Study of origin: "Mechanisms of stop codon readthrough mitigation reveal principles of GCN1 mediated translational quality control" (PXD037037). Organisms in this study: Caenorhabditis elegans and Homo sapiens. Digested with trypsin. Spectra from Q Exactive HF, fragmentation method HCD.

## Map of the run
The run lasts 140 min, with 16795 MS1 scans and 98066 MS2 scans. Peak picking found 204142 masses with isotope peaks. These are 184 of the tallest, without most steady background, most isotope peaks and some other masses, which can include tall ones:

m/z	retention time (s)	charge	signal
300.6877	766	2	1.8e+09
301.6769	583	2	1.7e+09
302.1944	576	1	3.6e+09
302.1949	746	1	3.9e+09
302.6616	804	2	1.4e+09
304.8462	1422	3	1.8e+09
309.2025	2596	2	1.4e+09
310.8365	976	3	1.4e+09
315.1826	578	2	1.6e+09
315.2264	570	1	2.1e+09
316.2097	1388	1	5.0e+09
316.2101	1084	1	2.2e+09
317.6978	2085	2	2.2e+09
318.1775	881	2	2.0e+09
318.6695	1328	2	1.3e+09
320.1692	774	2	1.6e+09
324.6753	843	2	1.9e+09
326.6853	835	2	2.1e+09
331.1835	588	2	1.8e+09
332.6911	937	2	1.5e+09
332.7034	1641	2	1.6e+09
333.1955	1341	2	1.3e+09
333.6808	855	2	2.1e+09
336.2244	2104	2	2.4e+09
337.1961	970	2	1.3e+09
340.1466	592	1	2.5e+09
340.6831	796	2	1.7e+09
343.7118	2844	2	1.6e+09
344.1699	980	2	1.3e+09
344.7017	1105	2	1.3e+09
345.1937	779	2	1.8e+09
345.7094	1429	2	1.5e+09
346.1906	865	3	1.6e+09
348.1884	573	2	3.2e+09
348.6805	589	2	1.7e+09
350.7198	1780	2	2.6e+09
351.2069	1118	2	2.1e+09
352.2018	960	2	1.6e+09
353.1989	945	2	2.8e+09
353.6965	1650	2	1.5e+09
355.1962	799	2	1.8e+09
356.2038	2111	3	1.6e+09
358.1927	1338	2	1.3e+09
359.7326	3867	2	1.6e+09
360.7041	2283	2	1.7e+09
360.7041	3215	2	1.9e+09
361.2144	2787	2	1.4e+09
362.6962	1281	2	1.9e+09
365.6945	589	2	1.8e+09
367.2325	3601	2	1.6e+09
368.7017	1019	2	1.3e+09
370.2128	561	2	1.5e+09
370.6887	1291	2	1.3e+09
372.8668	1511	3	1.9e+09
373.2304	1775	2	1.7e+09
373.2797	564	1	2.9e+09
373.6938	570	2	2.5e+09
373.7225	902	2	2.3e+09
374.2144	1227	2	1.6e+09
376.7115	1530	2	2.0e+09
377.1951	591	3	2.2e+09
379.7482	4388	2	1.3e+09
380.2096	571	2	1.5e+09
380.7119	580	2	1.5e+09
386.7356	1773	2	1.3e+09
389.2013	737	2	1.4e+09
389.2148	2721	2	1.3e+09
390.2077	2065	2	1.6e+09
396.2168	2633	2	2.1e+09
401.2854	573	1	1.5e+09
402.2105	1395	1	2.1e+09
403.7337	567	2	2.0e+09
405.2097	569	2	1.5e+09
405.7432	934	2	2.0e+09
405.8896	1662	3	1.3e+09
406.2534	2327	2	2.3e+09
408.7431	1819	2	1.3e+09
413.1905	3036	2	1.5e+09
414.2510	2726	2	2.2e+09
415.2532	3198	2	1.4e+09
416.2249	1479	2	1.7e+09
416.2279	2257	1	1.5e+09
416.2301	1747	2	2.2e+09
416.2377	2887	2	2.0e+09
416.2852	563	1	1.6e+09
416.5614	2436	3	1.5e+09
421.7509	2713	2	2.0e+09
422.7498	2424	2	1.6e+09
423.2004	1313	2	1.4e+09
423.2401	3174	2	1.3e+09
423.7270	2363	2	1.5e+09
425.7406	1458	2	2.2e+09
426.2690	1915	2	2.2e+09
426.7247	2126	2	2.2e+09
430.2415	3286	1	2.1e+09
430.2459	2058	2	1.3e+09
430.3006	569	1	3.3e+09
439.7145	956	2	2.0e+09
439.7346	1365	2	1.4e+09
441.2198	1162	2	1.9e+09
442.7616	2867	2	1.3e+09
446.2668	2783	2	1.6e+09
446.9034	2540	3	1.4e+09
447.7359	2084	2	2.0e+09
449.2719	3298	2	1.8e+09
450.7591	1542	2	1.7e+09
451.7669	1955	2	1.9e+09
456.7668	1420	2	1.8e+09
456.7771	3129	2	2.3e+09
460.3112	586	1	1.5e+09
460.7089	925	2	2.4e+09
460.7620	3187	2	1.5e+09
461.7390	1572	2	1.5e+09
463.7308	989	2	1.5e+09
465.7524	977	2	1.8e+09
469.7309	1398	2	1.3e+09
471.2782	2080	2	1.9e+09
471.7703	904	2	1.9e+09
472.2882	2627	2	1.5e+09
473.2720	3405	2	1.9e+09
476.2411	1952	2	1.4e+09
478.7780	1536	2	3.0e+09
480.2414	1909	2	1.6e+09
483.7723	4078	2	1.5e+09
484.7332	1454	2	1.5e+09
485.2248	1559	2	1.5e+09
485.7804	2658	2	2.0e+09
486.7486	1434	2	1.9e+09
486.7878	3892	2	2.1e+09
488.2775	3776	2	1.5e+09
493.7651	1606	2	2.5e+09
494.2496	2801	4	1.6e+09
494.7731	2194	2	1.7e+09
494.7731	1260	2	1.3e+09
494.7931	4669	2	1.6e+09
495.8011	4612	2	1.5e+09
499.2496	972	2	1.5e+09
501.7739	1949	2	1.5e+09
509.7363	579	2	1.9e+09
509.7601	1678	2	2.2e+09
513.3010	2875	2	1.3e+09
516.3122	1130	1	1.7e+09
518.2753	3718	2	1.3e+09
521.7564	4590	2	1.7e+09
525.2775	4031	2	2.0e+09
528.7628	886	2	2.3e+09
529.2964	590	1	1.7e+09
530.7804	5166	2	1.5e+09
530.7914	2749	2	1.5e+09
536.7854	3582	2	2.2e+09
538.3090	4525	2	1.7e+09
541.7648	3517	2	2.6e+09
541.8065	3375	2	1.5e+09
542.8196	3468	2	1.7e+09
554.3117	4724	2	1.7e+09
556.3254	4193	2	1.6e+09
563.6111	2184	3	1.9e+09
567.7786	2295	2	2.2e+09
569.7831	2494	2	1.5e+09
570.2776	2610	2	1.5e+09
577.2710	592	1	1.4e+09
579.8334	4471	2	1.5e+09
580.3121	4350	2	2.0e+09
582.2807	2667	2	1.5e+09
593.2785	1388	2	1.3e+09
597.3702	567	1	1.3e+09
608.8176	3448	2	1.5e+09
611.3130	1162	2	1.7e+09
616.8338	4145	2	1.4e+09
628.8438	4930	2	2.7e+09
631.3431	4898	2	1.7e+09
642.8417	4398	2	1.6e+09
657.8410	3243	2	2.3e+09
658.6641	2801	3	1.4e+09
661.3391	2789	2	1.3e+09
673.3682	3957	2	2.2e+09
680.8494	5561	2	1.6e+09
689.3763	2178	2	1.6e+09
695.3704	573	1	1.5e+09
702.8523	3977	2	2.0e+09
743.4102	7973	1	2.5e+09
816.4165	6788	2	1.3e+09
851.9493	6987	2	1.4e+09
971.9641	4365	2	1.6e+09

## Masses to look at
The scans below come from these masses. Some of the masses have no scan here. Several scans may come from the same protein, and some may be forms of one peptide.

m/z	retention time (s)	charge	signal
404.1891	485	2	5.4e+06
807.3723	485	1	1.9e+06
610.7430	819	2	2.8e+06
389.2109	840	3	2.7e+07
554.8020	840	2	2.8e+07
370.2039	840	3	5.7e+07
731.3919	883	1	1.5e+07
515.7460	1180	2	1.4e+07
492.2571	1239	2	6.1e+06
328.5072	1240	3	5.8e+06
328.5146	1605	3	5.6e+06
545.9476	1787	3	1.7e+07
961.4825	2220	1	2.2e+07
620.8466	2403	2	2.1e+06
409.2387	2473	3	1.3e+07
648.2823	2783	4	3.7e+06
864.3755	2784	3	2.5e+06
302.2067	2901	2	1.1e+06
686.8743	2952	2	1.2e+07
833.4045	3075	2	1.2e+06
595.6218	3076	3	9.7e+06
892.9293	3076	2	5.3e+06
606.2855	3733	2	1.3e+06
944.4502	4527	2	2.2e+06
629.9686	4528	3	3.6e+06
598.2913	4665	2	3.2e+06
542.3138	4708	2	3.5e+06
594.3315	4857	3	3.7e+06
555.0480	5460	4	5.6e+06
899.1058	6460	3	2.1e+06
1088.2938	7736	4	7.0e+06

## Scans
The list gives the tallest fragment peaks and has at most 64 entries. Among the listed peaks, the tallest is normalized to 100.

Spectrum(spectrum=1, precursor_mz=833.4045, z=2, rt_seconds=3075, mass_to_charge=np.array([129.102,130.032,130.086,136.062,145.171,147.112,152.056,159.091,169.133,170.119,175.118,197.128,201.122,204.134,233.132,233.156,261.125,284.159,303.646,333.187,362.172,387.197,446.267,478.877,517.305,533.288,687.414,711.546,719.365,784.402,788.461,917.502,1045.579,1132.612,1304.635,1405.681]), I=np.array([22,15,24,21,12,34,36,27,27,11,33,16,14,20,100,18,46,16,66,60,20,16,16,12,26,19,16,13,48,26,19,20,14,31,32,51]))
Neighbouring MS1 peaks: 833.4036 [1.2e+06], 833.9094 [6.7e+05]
Marked peaks: 175.118 -> y1 +R; 333.187 -> y3 +AS; 446.267 -> y4 +I; 517.305 -> y5 +A; 687.414 -> y7 +AV; 788.461 -> y8 +T; 917.502 -> y9 +E; 1304.635 -> y13; 1405.681 -> y14 +T; 261.125 -> b2 +M[+15.9949]I; 362.172 -> b3 +T; 197.128 -> b2-CH4SO; 233.132 -> a2
First choice: M[+15.9949]ITGDSQETAVAIASR
Chance of being right: 99%
Source protein: Calcium-transporting ATPase type 2C member 1 (ATP2C1, P98194, Homo sapiens)

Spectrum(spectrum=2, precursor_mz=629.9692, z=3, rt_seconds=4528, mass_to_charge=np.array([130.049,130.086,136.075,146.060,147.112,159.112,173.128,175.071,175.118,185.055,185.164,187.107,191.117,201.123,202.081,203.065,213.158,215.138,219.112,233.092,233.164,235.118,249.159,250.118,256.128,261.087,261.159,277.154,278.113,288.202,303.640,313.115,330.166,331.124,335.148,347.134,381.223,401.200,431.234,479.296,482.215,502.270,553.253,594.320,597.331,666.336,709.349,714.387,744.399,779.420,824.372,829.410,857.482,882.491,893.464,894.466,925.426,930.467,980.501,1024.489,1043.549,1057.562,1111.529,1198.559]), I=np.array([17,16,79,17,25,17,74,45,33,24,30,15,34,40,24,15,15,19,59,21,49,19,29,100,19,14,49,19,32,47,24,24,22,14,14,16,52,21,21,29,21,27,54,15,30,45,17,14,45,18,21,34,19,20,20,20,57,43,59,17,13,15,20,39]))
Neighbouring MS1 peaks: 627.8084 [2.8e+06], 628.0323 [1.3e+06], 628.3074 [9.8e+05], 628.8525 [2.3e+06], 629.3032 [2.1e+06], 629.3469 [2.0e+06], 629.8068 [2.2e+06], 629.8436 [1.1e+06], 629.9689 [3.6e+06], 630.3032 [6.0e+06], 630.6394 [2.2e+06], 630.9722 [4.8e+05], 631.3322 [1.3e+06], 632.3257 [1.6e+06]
Marked peaks: 147.112 -> y1 +K; 479.296 -> y4 +FGK; 594.320 -> y5 +D; 709.349 -> y6 +D; 824.372 -> y7 +D; 925.426 -> y8 +T; 1024.489 -> y9 +V; 1111.529 -> y10 +S; 1198.559 -> y11 +S; 203.065 -> b2 +DS; 331.124 -> b3 +Q; 130.086 -> y1-NH3; 185.055 -> b2-H2O; 313.115 -> b3-H2O; 175.071 -> a2
First choice: DSQFLVSSVTDDDFGKK
Chance of being right: 99%
Source protein: NF-X1-type zinc finger protein NFXL1 (NFXL1, Q6ZNB6, Homo sapiens)
Likely also present: NYSNLLAFC[+57.0215]R (2+, m/z 629.30): 175.118 -> y1; 278.113 -> b2; 335.148 -> y2; 482.215 -> y3; 553.253 -> y4; 666.336 -> y5; 779.420 -> y6; 893.464 -> y7; 980.501 -> y8

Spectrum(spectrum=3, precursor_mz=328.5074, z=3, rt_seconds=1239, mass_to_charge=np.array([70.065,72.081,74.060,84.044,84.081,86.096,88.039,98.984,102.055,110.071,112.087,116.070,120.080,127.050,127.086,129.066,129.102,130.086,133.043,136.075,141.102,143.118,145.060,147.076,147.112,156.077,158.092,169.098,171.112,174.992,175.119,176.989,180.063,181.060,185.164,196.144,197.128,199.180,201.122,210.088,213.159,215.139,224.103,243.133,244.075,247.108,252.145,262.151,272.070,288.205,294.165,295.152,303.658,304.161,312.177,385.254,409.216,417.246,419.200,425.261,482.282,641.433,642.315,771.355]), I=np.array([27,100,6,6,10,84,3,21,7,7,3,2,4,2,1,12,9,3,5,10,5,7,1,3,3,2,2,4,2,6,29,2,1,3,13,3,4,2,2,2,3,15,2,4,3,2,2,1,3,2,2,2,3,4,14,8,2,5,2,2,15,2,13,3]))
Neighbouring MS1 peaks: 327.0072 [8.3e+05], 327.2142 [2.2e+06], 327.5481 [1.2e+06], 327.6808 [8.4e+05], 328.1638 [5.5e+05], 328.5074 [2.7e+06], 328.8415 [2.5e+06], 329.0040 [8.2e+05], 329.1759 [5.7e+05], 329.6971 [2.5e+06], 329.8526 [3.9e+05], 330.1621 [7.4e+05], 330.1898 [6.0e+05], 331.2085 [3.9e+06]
Marked peaks: 175.119 -> y1 +R; 312.177 -> y2 +H; 425.261 -> y3 +I; 482.282 -> y4 +G; 642.315 -> y5 +C[+57.0215]; 771.355 -> y6 +E; 213.159 -> b2 +VL; 158.092 -> y1-NH3; 294.165 -> y2-H2O; 295.152 -> y2-NH3; 185.164 -> a2; 143.118 -> int. GI-CO; 171.112 -> int. GI; 215.139 -> int. LE-CO; 243.133 -> int. LE; 72.081 -> V immonium; 84.044 -> E-H2O immonium; 86.096 -> L/I immonium; 102.055 -> E immonium; 110.071 -> H immonium; 112.087 -> R-NH3 immonium; 133.043 -> C(cam) immonium
First choice: VLEC[+57.0215]GIHR
Chance of being right: 99%
Source protein: NF-X1-type zinc finger protein NFXL1 (NFXL1, Q6ZNB6, Homo sapiens)

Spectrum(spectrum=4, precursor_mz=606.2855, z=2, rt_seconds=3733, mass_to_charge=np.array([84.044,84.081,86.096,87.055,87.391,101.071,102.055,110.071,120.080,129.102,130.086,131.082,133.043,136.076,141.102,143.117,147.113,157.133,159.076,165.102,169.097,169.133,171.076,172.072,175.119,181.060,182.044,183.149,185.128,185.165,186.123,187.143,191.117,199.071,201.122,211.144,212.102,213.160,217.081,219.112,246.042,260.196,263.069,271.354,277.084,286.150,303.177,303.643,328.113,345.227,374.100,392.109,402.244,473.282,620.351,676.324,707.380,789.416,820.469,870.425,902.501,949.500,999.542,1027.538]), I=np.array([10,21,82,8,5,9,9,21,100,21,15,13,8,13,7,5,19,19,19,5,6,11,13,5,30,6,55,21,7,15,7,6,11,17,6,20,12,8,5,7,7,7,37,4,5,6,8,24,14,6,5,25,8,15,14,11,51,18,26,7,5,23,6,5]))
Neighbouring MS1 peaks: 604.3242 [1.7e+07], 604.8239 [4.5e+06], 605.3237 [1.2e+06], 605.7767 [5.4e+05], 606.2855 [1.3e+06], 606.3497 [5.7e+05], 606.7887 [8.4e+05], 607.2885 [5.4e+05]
Marked peaks: 175.119 -> y1 +R; 303.177 -> y2 +Q; 402.244 -> y3 +V; 473.282 -> y4 +A; 620.351 -> y5 +F; 707.380 -> y6 +S; 820.469 -> y7 +L; 949.500 -> y8 +E; 263.069 -> b2 +DM[+15.9949]; 392.109 -> b3 +E; 286.150 -> y2-NH3; 199.071 -> b2-CH4SO; 328.113 -> b3-CH4SO; 374.100 -> b3-H2O; 191.117 -> int. FA-CO; 201.122 -> int. LS; 219.112 -> int. FA; 277.084 -> int. M[+15.9949]E; 84.044 -> E-H2O immonium; 86.096 -> L/I immonium; 101.071 -> Q immonium; 102.055 -> E immonium; 120.080 -> F immonium
First choice: DM[+15.9949]ELSFAVQR
Chance of being right: 99%
Source protein: E3 ubiquitin-protein ligase makorin-1 (MKRN1, Q9UHC7, Homo sapiens) (or a close relative)

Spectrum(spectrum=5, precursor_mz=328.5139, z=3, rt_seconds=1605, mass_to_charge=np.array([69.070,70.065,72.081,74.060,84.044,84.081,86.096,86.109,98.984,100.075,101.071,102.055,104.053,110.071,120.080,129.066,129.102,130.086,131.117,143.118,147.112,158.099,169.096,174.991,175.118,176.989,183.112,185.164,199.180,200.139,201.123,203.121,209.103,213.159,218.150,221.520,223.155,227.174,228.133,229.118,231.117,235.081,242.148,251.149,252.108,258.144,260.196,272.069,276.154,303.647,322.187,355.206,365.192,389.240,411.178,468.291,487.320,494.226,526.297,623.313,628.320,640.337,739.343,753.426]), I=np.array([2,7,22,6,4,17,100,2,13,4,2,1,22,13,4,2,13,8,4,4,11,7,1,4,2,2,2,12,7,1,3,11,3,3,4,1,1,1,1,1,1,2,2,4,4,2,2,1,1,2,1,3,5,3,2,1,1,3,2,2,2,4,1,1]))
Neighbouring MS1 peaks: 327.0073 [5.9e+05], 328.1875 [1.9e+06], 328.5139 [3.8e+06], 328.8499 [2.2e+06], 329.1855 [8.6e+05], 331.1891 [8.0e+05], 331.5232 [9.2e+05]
Marked peaks: 147.112 -> y1 +K; 74.060 -> y1^2; 276.154 -> y2 +E; 389.240 -> y3 +L; 526.297 -> y4 +H; 640.337 -> y5 +N; 753.426 -> y6 +I; 231.117 -> b2 +MV; 129.102 -> y1-H2O; 130.086 -> y1-NH3; 258.144 -> y2-H2O; 623.313 -> y5-NH3; 203.121 -> a2; 185.164 -> int. VI-CO; 200.139 -> int. IN-CO; 213.159 -> int. VI; 223.155 -> int. HL-CO; 228.133 -> int. IN; 251.149 -> int. HL; 252.108 -> int. NH; 365.192 -> int. INH; 72.081 -> V immonium; 84.044 -> E-H2O immonium; 84.081 -> K-NH3 immonium; 86.096 -> L/I immonium; 102.055 -> E immonium; 104.053 -> M immonium; 110.071 -> H immonium
First choice: MVINHLEK
Chance of being right: 99%
Source protein: T-complex protein 1 subunit theta (CCT8, P50990, Homo sapiens) (or a close relative)

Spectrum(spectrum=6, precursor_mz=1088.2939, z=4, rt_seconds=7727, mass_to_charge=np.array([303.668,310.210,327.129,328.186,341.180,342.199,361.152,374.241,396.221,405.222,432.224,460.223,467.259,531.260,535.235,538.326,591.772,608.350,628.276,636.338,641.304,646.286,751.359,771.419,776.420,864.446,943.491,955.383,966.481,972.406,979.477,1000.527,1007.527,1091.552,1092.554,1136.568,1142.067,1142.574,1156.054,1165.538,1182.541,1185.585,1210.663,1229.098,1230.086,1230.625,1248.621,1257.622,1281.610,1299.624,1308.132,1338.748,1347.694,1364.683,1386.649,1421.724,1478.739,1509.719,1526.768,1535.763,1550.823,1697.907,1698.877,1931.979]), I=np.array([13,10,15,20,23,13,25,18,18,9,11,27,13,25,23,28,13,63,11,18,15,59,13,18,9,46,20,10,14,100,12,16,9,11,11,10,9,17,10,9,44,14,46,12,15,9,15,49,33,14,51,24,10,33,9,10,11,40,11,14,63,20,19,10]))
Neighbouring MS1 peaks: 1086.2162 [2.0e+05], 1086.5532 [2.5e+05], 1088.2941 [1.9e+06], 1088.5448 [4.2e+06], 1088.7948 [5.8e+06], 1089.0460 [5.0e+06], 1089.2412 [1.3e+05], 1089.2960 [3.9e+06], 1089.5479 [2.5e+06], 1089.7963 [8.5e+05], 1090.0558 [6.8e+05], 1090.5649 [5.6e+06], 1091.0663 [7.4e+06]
Marked peaks: none
First choice: no peptide assigned

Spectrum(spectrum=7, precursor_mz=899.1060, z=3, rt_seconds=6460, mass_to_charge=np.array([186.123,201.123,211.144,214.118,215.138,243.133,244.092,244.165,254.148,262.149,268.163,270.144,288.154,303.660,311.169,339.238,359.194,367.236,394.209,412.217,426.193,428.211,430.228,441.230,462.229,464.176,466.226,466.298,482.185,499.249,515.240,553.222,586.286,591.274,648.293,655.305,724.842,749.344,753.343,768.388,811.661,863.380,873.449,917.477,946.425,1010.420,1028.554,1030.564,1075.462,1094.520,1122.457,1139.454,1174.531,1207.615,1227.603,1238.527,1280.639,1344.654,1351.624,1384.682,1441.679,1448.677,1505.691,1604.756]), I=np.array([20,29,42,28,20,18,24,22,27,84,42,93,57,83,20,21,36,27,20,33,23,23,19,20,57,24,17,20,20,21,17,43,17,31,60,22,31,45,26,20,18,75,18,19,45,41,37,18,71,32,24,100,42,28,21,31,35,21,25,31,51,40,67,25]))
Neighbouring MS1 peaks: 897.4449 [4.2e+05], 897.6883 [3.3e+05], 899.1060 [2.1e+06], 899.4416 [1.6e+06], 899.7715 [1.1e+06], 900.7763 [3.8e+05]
Marked peaks: 262.149 -> y2 +SR; 462.229 -> y4 +AE; 591.274 -> y5 +E; 648.293 -> y6 +G; 749.344 -> y7 +T; 863.380 -> y8 +N; 1010.420 -> y9 +M[+15.9949]; 1139.454 -> y10 +E; 1238.527 -> y11 +V; 1351.624 -> y12 +L; 1448.677 -> y13 +P; 724.842 -> y13^2; 1505.691 -> y14 +G; 753.343 -> y14^2; 1604.756 -> y15 +V; 288.154 -> b3 +SSL; 359.194 -> b4 +A; 430.228 -> b5 +A; 946.425 -> y9-CH4SO; 1075.462 -> y10-CH4SO; 1174.531 -> y11-CH4SO; 270.144 -> b3-H2O; 412.217 -> b5-H2O; 499.249 -> b6-H2O; 586.286 -> b7-H2O; 201.123 -> int. SL; 211.144 -> int. PL; 254.148 -> int. VGP; 268.163 -> int. GPL; 367.236 -> int. IVGP
First choice: SSLAASSSLSSIVGPLVEM[+15.9949]NTGEAESR
Chance of being right: 99%
Source protein: E3 ubiquitin-protein ligase makorin-1 (MKRN1, Q9UHC7, Homo sapiens)

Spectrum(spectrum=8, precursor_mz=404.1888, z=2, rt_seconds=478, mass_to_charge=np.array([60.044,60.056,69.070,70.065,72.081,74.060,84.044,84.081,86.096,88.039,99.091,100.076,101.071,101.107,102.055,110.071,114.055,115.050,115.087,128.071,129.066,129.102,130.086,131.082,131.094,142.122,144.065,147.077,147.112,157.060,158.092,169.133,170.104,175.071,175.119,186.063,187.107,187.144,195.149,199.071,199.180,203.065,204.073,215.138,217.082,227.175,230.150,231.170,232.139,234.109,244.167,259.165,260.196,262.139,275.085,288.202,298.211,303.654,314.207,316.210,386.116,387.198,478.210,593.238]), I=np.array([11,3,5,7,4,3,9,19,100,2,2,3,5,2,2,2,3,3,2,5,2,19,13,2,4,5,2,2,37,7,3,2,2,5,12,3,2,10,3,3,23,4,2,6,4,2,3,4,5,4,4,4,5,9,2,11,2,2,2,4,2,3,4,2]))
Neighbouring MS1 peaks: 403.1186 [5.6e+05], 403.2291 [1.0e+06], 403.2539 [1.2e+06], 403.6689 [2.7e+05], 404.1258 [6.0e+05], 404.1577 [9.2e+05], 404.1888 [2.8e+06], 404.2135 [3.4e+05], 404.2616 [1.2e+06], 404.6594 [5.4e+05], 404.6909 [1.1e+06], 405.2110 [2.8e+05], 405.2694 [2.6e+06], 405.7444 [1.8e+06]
Marked peaks: 147.112 -> y1 +K; 262.139 -> y2 +D; 478.210 -> y4 +SE; 593.238 -> y5 +D; 215.138 -> b2 +IT; 129.102 -> y1-H2O; 130.086 -> y1-NH3; 187.144 -> a2; 175.071 -> int. DS-CO; 199.071 -> int. TD-H2O; 203.065 -> int. DS; 217.082 -> int. TD; 60.044 -> S immonium; 74.060 -> T immonium; 84.044 -> E-H2O immonium; 84.081 -> K-NH3 immonium; 86.096 -> L/I immonium; 88.039 -> D immonium; 101.107 -> K immonium; 102.055 -> E immonium
First choice: ITDSEDK
Chance of being right: 85%
Source protein: Basigin (BSG, P35613, Homo sapiens)

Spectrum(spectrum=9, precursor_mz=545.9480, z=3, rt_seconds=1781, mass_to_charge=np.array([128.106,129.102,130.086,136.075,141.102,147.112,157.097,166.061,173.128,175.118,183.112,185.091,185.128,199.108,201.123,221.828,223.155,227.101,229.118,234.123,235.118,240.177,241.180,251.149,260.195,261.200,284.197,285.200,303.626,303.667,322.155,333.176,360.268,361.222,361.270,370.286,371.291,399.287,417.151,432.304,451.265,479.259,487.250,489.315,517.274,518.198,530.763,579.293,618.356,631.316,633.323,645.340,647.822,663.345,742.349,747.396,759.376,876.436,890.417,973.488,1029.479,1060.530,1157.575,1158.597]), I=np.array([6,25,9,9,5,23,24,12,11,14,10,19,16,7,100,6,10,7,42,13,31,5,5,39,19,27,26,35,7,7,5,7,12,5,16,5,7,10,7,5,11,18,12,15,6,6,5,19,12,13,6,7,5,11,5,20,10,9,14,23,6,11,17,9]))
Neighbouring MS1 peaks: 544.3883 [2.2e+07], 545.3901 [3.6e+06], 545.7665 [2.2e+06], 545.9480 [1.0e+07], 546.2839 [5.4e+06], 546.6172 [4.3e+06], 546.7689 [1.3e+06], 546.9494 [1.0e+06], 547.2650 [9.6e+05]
Marked peaks: 147.112 -> y1 +K; 489.315 -> y3 +K[+58.0055]R; 618.356 -> y4 +E; 747.396 -> y5 +E; 876.436 -> y6 +E; 973.488 -> y7 +P; 487.250 -> y7^2; 1060.530 -> y8 +S; 530.763 -> y8^2; 1157.575 -> y9 +P; 579.293 -> y9^2; 647.822 -> y10^2 +H; 229.118 -> b2 +DL; 479.259 -> b4 +LH; 663.345 -> b6 +PS; 129.102 -> y1-H2O; 130.086 -> y1-NH3; 645.340 -> b6-H2O; 201.123 -> a2; 451.265 -> a4
First choice: DLLHPSPEEEK[+58.0055]RK
Chance of being right: 65%
Source protein: Small ribosomal subunit protein eS27 (RPS27, P42677, Homo sapiens), if the peptide is right

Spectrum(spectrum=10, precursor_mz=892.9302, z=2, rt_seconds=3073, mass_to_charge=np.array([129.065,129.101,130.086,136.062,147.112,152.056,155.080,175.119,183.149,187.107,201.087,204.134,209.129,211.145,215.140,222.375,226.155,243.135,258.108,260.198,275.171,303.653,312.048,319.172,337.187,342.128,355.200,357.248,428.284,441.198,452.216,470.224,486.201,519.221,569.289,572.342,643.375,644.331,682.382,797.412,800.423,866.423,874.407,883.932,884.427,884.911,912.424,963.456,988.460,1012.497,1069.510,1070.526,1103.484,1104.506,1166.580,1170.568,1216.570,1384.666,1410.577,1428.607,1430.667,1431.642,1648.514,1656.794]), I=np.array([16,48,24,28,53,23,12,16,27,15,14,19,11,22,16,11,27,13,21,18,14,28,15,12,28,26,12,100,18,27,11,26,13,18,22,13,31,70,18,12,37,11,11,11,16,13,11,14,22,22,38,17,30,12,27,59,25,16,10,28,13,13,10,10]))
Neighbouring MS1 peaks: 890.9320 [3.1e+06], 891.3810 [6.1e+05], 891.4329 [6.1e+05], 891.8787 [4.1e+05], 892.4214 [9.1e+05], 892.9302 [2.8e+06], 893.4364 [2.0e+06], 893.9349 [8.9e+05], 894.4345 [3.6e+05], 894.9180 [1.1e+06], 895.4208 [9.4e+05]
Marked peaks: 147.112 -> y1 +K; 260.198 -> y2 +L; 357.248 -> y3 +P; 428.284 -> y4 +A; 572.342 -> y6 +GS; 643.375 -> y7 +A; 988.460 -> y10 +DDD; 1103.484 -> y11 +D; 1216.570 -> y12 +L; 1430.667 -> y14 +DV; 226.155 -> b2 +KP; 355.200 -> b3 +E; 470.224 -> b4 +D; 569.289 -> b5 +V; 682.382 -> b6 +L; 797.412 -> b7 +D; 912.424 -> b8 +D; 1428.607 -> b14; 129.101 -> y1-H2O; 130.086 -> y1-NH3; 209.129 -> b2-NH3; 337.187 -> b3-H2O; 452.216 -> b4-H2O; 1410.577 -> b14-H2O; 883.932 -> precursor-H2O^2; 884.427 -> precursor-NH3^2; 129.065 -> int. AG; 183.149 -> int. PL-CO; 211.145 -> int. PL; 342.128 -> int. PED; 441.198 -> int. PEDV
First choice: KPEDVLDDDDAGSAPLK
Chance of being right: 99%
Source protein: Basigin (BSG, P35613, Homo sapiens)

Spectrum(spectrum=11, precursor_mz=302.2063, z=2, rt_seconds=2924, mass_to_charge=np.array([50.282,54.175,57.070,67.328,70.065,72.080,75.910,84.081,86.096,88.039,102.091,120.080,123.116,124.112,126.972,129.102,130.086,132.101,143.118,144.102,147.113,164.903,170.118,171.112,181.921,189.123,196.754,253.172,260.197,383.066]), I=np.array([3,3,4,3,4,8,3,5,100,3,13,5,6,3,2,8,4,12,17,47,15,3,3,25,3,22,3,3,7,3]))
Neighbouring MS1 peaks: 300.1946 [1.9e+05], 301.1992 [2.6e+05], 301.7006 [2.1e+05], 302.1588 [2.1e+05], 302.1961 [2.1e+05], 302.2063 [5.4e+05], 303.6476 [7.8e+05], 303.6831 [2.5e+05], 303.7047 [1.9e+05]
Marked peaks: none
First choice: none found

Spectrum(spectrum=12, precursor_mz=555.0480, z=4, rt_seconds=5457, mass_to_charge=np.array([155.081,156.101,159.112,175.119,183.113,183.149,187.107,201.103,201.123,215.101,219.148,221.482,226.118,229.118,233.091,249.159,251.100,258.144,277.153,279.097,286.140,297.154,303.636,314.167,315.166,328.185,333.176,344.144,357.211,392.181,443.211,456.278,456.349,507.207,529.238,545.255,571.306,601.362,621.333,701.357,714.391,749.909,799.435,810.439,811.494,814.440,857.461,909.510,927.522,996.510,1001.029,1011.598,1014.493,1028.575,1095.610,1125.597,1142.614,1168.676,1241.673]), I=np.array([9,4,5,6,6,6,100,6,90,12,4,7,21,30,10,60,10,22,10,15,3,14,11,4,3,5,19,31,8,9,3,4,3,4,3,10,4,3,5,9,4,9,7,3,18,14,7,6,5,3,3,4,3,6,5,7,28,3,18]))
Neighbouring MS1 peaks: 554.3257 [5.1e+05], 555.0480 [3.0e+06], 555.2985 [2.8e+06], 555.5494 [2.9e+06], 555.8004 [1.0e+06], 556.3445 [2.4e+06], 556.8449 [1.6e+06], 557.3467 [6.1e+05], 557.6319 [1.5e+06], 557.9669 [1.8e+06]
Marked peaks: 333.176 -> y3 +GEK; 545.255 -> y5 +PD; 701.357 -> y6 +R; 814.440 -> y7 +I; 927.522 -> y8 +L; 1028.575 -> y9 +T; 1142.614 -> y10 +N; 1241.673 -> y11 +V; 714.391 -> y12^2 +K[+58.0055]; 749.909 -> y13^2 +A; 277.153 -> b2 +LY; 392.181 -> b3 +D; 258.144 -> y2-H2O; 315.166 -> y3-H2O; 909.510 -> y8-H2O; 1125.597 -> y10-NH3; 249.159 -> a2; 286.140 -> int. DVA; 328.185 -> int. IDV; 344.144 -> int. DID; 357.211 -> int. VAK[+58.0055]; 443.211 -> int. DIDV; 456.278 -> int. VAK[+58.0055]V; 507.207 -> int. YDID
First choice: LYDIDVAK[+58.0055]VNTLIRPDGEK
Chance of being right: 75%
Source protein: Large ribosomal subunit protein uL23 (RPL23A, P62750, Homo sapiens), if the peptide is right

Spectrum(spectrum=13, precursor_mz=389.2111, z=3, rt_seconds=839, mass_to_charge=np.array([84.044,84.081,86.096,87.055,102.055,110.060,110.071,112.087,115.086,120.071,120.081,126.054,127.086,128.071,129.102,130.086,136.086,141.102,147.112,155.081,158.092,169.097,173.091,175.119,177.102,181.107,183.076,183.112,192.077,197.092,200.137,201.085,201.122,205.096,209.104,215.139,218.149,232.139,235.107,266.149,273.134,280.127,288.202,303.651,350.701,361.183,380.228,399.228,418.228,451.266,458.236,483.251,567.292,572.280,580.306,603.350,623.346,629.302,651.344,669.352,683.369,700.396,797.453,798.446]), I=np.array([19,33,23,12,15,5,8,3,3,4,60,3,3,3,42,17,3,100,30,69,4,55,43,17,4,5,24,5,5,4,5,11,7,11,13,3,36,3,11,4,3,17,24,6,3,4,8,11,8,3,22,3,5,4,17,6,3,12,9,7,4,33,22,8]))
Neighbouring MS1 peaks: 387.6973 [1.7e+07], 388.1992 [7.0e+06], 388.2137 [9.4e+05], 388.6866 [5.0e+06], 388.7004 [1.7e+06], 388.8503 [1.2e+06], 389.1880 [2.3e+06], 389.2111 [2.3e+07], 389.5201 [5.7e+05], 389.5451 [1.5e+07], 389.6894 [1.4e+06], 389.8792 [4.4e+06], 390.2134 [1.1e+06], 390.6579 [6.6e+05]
Marked peaks: 147.112 -> y1 +K; 218.149 -> y2 +A; 418.228 -> y4 +AE; 603.350 -> y5 +K[+57.0215]; 700.396 -> y6 +P; 350.701 -> y6^2; 797.453 -> y7 +P; 399.228 -> y7^2; 201.085 -> b2 +EA; 129.102 -> y1-H2O; 130.086 -> y1-NH3; 200.137 -> y2-H2O; 201.122 -> y2-NH3; 683.369 -> y6-NH3; 183.076 -> b2-H2O; 280.127 -> b3-H2O; 102.055 -> a1; 173.091 -> a2; 266.149 -> int. PAP; 380.228 -> int. PPK[+57.0215]; 451.266 -> int. APPK[+57.0215]; 483.251 -> int. PK[+57.0215]AE; 580.306 -> int. PPK[+57.0215]AE; 651.344 -> int. PPK[+57.0215]AEA; 84.044 -> E-H2O immonium; 84.081 -> K-NH3 immonium
First choice: EAPAPPK[+57.0215]AEAK
Chance of being right: 75%
Source protein: Large ribosomal subunit protein uL23 (RPL23A, P62750, Homo sapiens), if the peptide is right

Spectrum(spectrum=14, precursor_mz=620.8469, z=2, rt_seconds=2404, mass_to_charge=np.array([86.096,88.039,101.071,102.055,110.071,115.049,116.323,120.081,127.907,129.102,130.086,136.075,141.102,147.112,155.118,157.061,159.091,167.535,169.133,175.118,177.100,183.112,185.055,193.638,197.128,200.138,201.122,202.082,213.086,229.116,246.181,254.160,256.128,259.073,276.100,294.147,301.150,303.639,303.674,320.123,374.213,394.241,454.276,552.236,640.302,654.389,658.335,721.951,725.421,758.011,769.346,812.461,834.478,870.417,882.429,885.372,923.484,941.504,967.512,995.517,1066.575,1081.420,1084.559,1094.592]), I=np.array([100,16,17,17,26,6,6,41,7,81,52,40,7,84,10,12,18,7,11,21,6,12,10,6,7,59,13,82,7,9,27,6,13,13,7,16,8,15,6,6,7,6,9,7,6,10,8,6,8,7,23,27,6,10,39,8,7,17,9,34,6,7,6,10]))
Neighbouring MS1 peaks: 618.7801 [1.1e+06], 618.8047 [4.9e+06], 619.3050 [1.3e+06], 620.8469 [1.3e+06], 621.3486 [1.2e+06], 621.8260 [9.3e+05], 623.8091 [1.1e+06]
Marked peaks: 147.112 -> y1 +K; 246.181 -> y2 +V; 254.160 -> b2 +RP; 640.302 -> b6; 769.346 -> b7 +E; 882.429 -> b8 +L; 995.517 -> b9 +L; 1094.592 -> b10 +V; 129.102 -> y1-H2O; 130.086 -> y1-NH3; 1066.575 -> y10-H2O; 552.236 -> b5-NH3; 86.096 -> L/I immonium; 102.055 -> E immonium
First choice: RPGEEAELLVK
Chance of being right: 99%
Source protein: Trinucleotide repeat-containing gene 18 protein (TNRC18, O15417, Homo sapiens)
Likely also present: SNVESALSHGLK (2+, m/z 621.32): 202.082 -> b2; 301.150 -> b3; 454.276 -> y4; 654.389 -> y6; 812.461 -> y8; 941.504 -> y9

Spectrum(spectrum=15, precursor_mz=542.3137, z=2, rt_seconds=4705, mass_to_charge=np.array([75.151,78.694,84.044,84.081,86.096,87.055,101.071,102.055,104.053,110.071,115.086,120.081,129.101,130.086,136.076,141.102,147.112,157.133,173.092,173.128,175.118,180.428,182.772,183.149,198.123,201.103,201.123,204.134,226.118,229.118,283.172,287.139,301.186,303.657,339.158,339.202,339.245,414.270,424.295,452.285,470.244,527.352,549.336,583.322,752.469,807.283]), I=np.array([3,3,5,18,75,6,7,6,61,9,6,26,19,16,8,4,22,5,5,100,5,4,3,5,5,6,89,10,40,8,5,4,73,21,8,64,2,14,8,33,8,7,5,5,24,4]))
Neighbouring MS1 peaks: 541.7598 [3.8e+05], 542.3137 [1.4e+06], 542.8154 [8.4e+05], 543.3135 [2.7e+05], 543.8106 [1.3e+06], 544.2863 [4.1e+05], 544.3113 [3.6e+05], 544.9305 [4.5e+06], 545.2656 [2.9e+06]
Marked peaks: 147.112 -> y1 +K; 204.134 -> y2 +G; 301.186 -> y3 +P; 414.270 -> y4 +I; 527.352 -> y5 +I; 752.469 -> y7 +PQ; 201.123 -> b2 +SL; 129.101 -> y1-H2O; 130.086 -> y1-NH3; 173.128 -> a2; 198.123 -> int. PQ-CO; 226.118 -> int. PQ; 339.202 -> int. PQI; 452.285 -> int. PQII; 470.244 -> int. LMPQ; 549.336 -> int. PQIIP; 84.044 -> Q-NH3 immonium; 84.081 -> K-NH3 immonium; 86.096 -> L/I immonium; 101.071 -> Q immonium; 104.053 -> M immonium
First choice: SLMPQIIPGK
Chance of being right: 99%
Source protein: Protein O-mannosyl-transferase TMTC3 (TMTC3, Q6ZXV5, Homo sapiens)

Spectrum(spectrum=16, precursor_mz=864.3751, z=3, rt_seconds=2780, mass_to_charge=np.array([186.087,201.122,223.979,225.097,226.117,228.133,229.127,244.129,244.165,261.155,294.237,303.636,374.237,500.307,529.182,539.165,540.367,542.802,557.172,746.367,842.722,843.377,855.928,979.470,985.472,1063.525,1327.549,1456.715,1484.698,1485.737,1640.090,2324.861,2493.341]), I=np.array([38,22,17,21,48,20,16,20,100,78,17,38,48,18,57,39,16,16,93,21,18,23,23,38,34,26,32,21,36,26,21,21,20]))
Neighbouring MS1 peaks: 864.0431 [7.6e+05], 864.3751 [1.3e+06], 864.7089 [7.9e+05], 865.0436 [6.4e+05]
Marked peaks: 261.155 -> y2 +NK; 374.237 -> y3 +L; 979.470 -> y9; 557.172 -> b5; 1327.549 -> b13; 244.129 -> y2-NH3; 539.165 -> b5-H2O; 529.182 -> a5
First choice: C[+57.0215]GDSHPESPVGFGHM[+15.9949]STTGC[+57.0215]VLNK as its M+1 isotope
Chance of being right: 60%
Source protein: Choline/ethanolaminephosphotransferase 1 (CEPT1, Q9Y6K0, Homo sapiens), if the peptide is right

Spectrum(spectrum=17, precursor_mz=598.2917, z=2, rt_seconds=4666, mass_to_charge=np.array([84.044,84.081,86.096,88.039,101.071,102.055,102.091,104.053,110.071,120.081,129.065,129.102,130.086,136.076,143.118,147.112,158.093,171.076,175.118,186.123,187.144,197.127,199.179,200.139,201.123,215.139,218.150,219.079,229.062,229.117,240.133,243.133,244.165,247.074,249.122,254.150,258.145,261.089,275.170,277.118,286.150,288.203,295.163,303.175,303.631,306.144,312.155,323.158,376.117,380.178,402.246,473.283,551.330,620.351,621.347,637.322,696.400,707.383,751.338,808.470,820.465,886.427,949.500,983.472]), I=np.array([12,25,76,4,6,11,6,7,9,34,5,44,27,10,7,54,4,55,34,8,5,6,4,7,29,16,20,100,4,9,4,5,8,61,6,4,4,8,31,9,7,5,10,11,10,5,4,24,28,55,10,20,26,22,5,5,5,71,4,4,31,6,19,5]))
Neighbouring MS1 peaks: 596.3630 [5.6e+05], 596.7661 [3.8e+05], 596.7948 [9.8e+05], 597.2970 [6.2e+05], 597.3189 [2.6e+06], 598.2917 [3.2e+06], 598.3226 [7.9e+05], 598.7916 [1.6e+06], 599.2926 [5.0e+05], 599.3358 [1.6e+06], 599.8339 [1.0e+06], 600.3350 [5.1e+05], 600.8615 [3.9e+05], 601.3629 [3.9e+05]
Against scan 4, the neutral mass is about 15.99 Da lighter. The peaks in common include scan 4's y1, y2, y3, y4, y5, y6, y7 and y8. Moved by the same mass: that scan's b2 to 247.074, b3 to 376.117.
Marked peaks: 175.118 -> y1 +R; 303.175 -> y2 +Q; 402.246 -> y3 +V; 473.283 -> y4 +A; 620.351 -> y5 +F; 707.383 -> y6 +S; 820.465 -> y7 +L; 949.500 -> y8 +E; 247.074 -> b2 +DM; 376.117 -> b3 +E; 158.093 -> y1-NH3; 286.150 -> y2-NH3; 229.062 -> b2-H2O; 88.039 -> a1; 219.079 -> a2; 201.123 -> int. LS; 215.139 -> int. EL-CO; 243.133 -> int. EL; 261.089 -> int. ME; 306.144 -> int. SFA; 84.044 -> E-H2O immonium; 86.096 -> L/I immonium; 101.071 -> Q immonium; 102.055 -> E immonium; 104.053 -> M immonium; 120.081 -> F immonium
First choice: DMELSFAVQR
Chance of being right: 99%
Source protein: E3 ubiquitin-protein ligase makorin-1 (MKRN1, Q9UHC7, Homo sapiens) (or a close relative)

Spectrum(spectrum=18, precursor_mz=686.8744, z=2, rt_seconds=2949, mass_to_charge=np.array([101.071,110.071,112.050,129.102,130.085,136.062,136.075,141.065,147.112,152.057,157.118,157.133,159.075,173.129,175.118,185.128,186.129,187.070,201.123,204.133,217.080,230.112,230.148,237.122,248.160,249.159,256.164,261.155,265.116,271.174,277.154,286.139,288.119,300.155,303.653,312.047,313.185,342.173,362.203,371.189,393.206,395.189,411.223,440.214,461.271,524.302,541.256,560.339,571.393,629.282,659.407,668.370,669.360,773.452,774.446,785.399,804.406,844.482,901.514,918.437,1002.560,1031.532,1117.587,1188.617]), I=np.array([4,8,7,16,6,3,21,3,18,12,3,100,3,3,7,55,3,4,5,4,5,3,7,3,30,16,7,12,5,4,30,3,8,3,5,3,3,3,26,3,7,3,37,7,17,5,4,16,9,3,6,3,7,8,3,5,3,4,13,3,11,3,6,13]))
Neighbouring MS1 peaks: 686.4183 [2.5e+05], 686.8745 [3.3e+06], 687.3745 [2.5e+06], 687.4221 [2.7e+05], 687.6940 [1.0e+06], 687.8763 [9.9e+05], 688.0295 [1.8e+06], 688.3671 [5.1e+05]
Marked peaks: 147.112 -> y1 +K; 204.133 -> y2 +G; 261.155 -> y3 +G; 362.203 -> y4 +T; 461.271 -> y5 +V; 560.339 -> y6 +V; 659.407 -> y7 +V; 773.452 -> y8 +N; 844.482 -> y9 +A; 901.514 -> y10 +G; 1002.560 -> y11 +T; 1117.587 -> y12 +D; 1188.617 -> y13 +A; 185.128 -> b2 +AI; 256.164 -> b3 +A; 371.189 -> b4 +D; 129.102 -> y1-H2O; 130.085 -> y1-NH3; 157.133 -> a2; 141.065 -> int. TG-H2O; 159.075 -> int. TG; 173.129 -> int. VT-CO; 187.070 -> int. AD; 201.123 -> int. VT; 217.080 -> int. DT; 230.112 -> int. TGA; 288.119 -> int. ADT; 300.155 -> int. IAD; 313.185 -> int. NVV
First choice: AIADTGANVVVTGGK
Chance of being right: 99%
Source protein: T-complex protein 1 subunit theta (CCT8, P50990, Homo sapiens)

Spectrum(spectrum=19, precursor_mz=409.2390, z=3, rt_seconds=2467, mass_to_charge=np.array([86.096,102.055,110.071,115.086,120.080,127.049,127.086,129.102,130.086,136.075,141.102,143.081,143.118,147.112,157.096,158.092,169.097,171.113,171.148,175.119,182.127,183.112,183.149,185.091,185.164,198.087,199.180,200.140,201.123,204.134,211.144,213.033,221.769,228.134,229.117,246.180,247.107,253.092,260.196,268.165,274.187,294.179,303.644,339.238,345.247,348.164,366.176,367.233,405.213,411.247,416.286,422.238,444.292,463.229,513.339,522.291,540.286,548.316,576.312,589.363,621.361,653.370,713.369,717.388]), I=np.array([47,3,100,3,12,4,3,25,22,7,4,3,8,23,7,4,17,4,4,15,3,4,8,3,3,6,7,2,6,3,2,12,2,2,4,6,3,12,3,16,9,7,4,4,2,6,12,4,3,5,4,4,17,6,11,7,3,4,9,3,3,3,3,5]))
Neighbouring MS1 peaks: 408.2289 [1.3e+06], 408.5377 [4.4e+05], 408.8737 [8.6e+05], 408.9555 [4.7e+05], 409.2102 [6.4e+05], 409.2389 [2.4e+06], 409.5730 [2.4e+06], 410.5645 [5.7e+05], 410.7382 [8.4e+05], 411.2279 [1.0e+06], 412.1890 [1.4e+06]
Marked peaks: 147.112 -> y1 +K; 246.180 -> y2 +V; 345.247 -> y3 +V; 416.286 -> y4 +A; 513.339 -> y5 +P; 253.092 -> b2 +HD; 127.049 -> b2^2; 366.176 -> b3 +L; 463.229 -> b4 +P; 576.312 -> b5 +L; 713.369 -> b6 +H; 129.102 -> y1-H2O; 130.086 -> y1-NH3; 348.164 -> b3-H2O; 548.316 -> a5; 141.102 -> int. PA-CO; 143.118 -> int. AV-CO; 169.097 -> int. PA; 171.113 -> int. AV; 183.149 -> int. LP-CO; 201.123 -> int. DL-CO; 211.144 -> int. LP; 229.117 -> int. DL; 268.165 -> int. PAV; 367.233 -> int. PAVV; 86.096 -> L/I immonium; 110.071 -> H immonium
First choice: HDLPLHPAVVK
Chance of being right: 99%
Source protein: Probable ATP-dependent RNA helicase DDX56 (DDX56, Q9NY93, Homo sapiens)

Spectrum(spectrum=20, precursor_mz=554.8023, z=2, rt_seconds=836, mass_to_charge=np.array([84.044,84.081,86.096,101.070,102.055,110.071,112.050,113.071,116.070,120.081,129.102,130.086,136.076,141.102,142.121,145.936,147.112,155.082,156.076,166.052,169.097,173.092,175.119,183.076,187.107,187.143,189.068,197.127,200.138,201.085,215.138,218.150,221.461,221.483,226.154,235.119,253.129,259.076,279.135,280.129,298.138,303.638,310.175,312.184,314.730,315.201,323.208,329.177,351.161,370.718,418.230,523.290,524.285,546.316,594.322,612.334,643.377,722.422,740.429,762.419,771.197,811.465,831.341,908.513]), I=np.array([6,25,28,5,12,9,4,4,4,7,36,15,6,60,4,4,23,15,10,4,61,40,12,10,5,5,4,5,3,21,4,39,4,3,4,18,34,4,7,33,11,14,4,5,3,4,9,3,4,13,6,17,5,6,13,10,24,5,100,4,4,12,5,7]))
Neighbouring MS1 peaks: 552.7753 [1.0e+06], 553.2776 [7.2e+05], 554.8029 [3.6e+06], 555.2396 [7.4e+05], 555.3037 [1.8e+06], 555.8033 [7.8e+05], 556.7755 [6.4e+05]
Marked peaks: 147.112 -> y1 +K; 218.150 -> y2 +A; 418.230 -> y4 +AE; 546.316 -> y5 +K; 643.377 -> y6 +P; 740.429 -> y7 +P; 370.718 -> y7^2; 811.465 -> y8 +A; 908.513 -> y9 +P; 201.085 -> b2 +EA; 298.138 -> b3 +P; 762.419 -> b8; 129.102 -> y1-H2O; 130.086 -> y1-NH3; 200.138 -> y2-H2O; 329.177 -> y3-H2O; 722.422 -> y7-H2O; 183.076 -> b2-H2O; 280.129 -> b3-H2O; 351.161 -> b4-H2O; 102.055 -> a1; 173.092 -> a2; 141.102 -> int. AP-CO; 169.097 -> int. AP; 226.154 -> int. PK; 323.208 -> int. PPK; 523.290 -> int. PPKAE; 594.322 -> int. PPKAEA; 84.044 -> E-H2O immonium; 84.081 -> K-NH3 immonium
First choice: EAPAPPKAEAK
Chance of being right: 99%
Source protein: Large ribosomal subunit protein uL23 (RPL23A, P62750, Homo sapiens)

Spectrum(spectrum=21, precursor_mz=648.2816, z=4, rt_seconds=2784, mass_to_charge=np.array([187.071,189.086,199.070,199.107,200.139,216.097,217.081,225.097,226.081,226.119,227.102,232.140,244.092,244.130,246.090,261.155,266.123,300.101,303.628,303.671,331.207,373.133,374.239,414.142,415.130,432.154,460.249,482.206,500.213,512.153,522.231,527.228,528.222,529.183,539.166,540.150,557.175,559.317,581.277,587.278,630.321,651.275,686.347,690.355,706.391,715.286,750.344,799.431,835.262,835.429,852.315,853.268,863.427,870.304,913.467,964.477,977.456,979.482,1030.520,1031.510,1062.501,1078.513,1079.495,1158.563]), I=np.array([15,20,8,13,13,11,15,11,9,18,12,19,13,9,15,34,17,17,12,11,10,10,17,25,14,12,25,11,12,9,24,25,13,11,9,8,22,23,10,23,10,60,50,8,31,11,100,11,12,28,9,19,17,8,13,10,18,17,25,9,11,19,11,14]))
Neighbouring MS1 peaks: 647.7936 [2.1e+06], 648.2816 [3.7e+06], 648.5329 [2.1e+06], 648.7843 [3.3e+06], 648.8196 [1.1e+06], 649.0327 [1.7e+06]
Marked peaks: 261.155 -> y2 +NK; 374.239 -> y3 +L; 690.355 -> y6 +GC[+57.0215]V; 979.482 -> y9 +STT; 557.175 -> b5; 870.304 -> b8 +PES; 244.130 -> y2-NH3; 539.166 -> b5-H2O; 529.183 -> a5
First choice: C[+57.0215]GDSHPESPVGFGHM[+15.9949]STTGC[+57.0215]VLNK
Chance of being right: 90%
Source protein: Choline/ethanolaminephosphotransferase 1 (CEPT1, Q9Y6K0, Homo sapiens)
Likely also present: EGMNIVEAM[+15.9949]ER (2+, m/z 647.79): 187.071 -> b2; 432.154 -> b4; 522.231 -> y4; 651.275 -> y5; 750.344 -> y6; 863.427 -> y7

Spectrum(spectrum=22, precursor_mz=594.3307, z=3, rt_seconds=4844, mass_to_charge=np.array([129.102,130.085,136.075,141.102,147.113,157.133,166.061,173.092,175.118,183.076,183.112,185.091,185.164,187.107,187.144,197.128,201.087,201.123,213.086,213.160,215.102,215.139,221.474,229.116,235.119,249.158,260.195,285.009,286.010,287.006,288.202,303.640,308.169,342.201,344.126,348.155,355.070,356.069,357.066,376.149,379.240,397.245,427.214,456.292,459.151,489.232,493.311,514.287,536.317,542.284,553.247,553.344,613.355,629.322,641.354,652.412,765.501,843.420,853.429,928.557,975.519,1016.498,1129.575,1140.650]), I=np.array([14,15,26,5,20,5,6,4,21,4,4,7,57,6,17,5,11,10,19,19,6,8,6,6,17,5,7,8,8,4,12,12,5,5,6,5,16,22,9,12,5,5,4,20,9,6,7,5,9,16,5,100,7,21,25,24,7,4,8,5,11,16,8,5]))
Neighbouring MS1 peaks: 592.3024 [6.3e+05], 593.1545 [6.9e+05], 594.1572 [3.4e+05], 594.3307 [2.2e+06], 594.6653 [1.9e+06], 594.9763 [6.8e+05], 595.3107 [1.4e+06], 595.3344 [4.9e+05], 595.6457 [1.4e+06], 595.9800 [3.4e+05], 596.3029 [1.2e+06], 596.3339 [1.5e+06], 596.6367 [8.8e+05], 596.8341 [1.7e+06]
Marked peaks: 175.118 -> y1 +R; 288.202 -> y2 +L; 456.292 -> y4 +PA; 553.344 -> y5 +P; 652.412 -> y6 +V; 765.501 -> y7 +L; 928.557 -> y8 +Y; 235.119 -> b2 +PH; 542.284 -> b5 +LGH; 641.354 -> b6 +V; 853.429 -> b8 +PD; 427.214 -> b8^2; 1016.498 -> b9 +Y; 1129.575 -> b10 +L; 536.317 -> y5-NH3; 514.287 -> a5; 613.355 -> a6; 185.091 -> int. PD-CO; 185.164 -> int. LV-CO; 197.128 -> int. VP; 213.086 -> int. PD; 213.160 -> int. LV; 308.169 -> int. HLG; 376.149 -> int. PDY; 489.232 -> int. PDYL; 136.075 -> Y immonium
First choice: PHLGHVPDYLVPPALR
Chance of being right: 99%
Source protein: Probable ATP-dependent RNA helicase DDX56 (DDX56, Q9NY93, Homo sapiens)

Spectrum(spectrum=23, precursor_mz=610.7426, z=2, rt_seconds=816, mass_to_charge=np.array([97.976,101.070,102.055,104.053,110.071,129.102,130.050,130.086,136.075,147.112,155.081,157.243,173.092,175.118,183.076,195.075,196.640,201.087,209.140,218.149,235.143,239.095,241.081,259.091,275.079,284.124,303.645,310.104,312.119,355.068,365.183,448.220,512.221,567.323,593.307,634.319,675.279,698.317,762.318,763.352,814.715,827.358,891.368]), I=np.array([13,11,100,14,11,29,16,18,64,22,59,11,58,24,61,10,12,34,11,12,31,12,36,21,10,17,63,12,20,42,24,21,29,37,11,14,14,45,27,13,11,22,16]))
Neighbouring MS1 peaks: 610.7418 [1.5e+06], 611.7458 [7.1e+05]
Marked peaks: 147.112 -> y1 +K; 218.149 -> y2 +A; 365.183 -> y3 +M[+15.9949]; 512.221 -> y4 +M[+15.9949]; 675.279 -> y5 +Y; 762.318 -> y6 +S; 891.368 -> y7 +E; 201.087 -> b2 +EA; 129.102 -> y1-H2O; 130.086 -> y1-NH3; 448.220 -> y4-CH4SO; 698.317 -> y6-CH4SO; 827.358 -> y7-CH4SO; 183.076 -> b2-H2O; 312.119 -> b3-H2O; 102.055 -> a1; 173.092 -> a2; 241.081 -> int. EE-H2O; 259.091 -> int. EE; 104.053 -> M immonium; 136.075 -> Y immonium
First choice: EAEESYM[+15.9949]M[+15.9949]AK
Chance of being right: 99%
Source protein: Protein O-mannosyl-transferase TMTC3 (TMTC3, Q6ZXV5, Homo sapiens)

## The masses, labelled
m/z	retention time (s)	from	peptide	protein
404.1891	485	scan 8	ITDSEDK	BSG
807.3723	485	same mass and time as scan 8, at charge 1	ITDSEDK	BSG
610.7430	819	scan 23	EAEESYM[+15.9949]M[+15.9949]AK	TMTC3
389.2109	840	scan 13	EAPAPPK[+57.0215]AEAK (uncertain)	RPL23A, if the peptide is right
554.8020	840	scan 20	EAPAPPKAEAK	RPL23A
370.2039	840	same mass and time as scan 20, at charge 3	EAPAPPKAEAK	RPL23A
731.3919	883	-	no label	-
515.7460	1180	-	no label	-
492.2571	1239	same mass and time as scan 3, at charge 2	VLEC[+57.0215]GIHR	NFXL1
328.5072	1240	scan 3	VLEC[+57.0215]GIHR	NFXL1
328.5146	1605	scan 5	MVINHLEK	CCT8 (or a close relative)
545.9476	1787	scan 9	DLLHPSPEEEK[+58.0055]RK (uncertain)	RPS27, if the peptide is right
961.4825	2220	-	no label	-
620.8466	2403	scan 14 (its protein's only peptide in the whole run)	RPGEEAELLVK	TNRC18 (rests on one peptide)
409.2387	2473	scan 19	HDLPLHPAVVK	DDX56
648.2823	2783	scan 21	C[+57.0215]GDSHPESPVGFGHM[+15.9949]STTGC[+57.0215]VLNK	CEPT1
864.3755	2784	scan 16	C[+57.0215]GDSHPESPVGFGHM[+15.9949]STTGC[+57.0215]VLNK as its M+1 isotope (uncertain)	CEPT1, if the peptide is right
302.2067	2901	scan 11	no label	-
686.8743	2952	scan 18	AIADTGANVVVTGGK	CCT8
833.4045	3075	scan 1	M[+15.9949]ITGDSQETAVAIASR	ATP2C1
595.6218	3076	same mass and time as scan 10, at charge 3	KPEDVLDDDDAGSAPLK	BSG
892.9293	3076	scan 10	KPEDVLDDDDAGSAPLK	BSG
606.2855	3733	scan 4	DM[+15.9949]ELSFAVQR	MKRN1 (or a close relative)
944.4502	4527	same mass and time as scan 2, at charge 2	DSQFLVSSVTDDDFGKK	NFXL1
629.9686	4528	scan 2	DSQFLVSSVTDDDFGKK	NFXL1
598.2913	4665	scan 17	DMELSFAVQR	MKRN1 (or a close relative)
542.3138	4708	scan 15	SLMPQIIPGK	TMTC3
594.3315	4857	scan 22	PHLGHVPDYLVPPALR	DDX56
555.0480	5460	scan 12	LYDIDVAK[+58.0055]VNTLIRPDGEK (uncertain)	RPL23A, if the peptide is right
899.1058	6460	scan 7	SSLAASSSLSSIVGPLVEM[+15.9949]NTGEAESR	MKRN1
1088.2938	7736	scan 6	no label	-

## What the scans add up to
- Scans 2 and 3: 2 peptides of NF-X1-type zinc finger protein NFXL1 (NFXL1, Q6ZNB6, Homo sapiens). These scans cover residues 194-210 and 421-428 of its 911 residues.
- Scans 4, 7 and 17: 2 peptides of E3 ubiquitin-protein ligase makorin-1 (MKRN1, Q9UHC7, Homo sapiens). These scans cover residues 126-152 and 266-275 of its 482 residues. 1 of the peptides could also come from a close relative.
- Scans 5 and 18: 2 peptides of T-complex protein 1 subunit theta (CCT8, P50990, Homo sapiens). These scans cover residues 55-62 and 282-296 of its 548 residues. 1 of the peptides could also come from a close relative.
- Scans 8 and 10: 2 peptides of Basigin (BSG, P35613, Homo sapiens). These scans cover residues 258-264 and 350-366 of its 385 residues.
- Scans 15 and 23: 2 peptides of Protein O-mannosyl-transferase TMTC3 (TMTC3, Q6ZXV5, Homo sapiens). These scans cover residues 498-517 of its 915 residues.
- Scans 19 and 22: 2 peptides of Probable ATP-dependent RNA helicase DDX56 (DDX56, Q9NY93, Homo sapiens). These scans cover residues 476-502 of its 547 residues.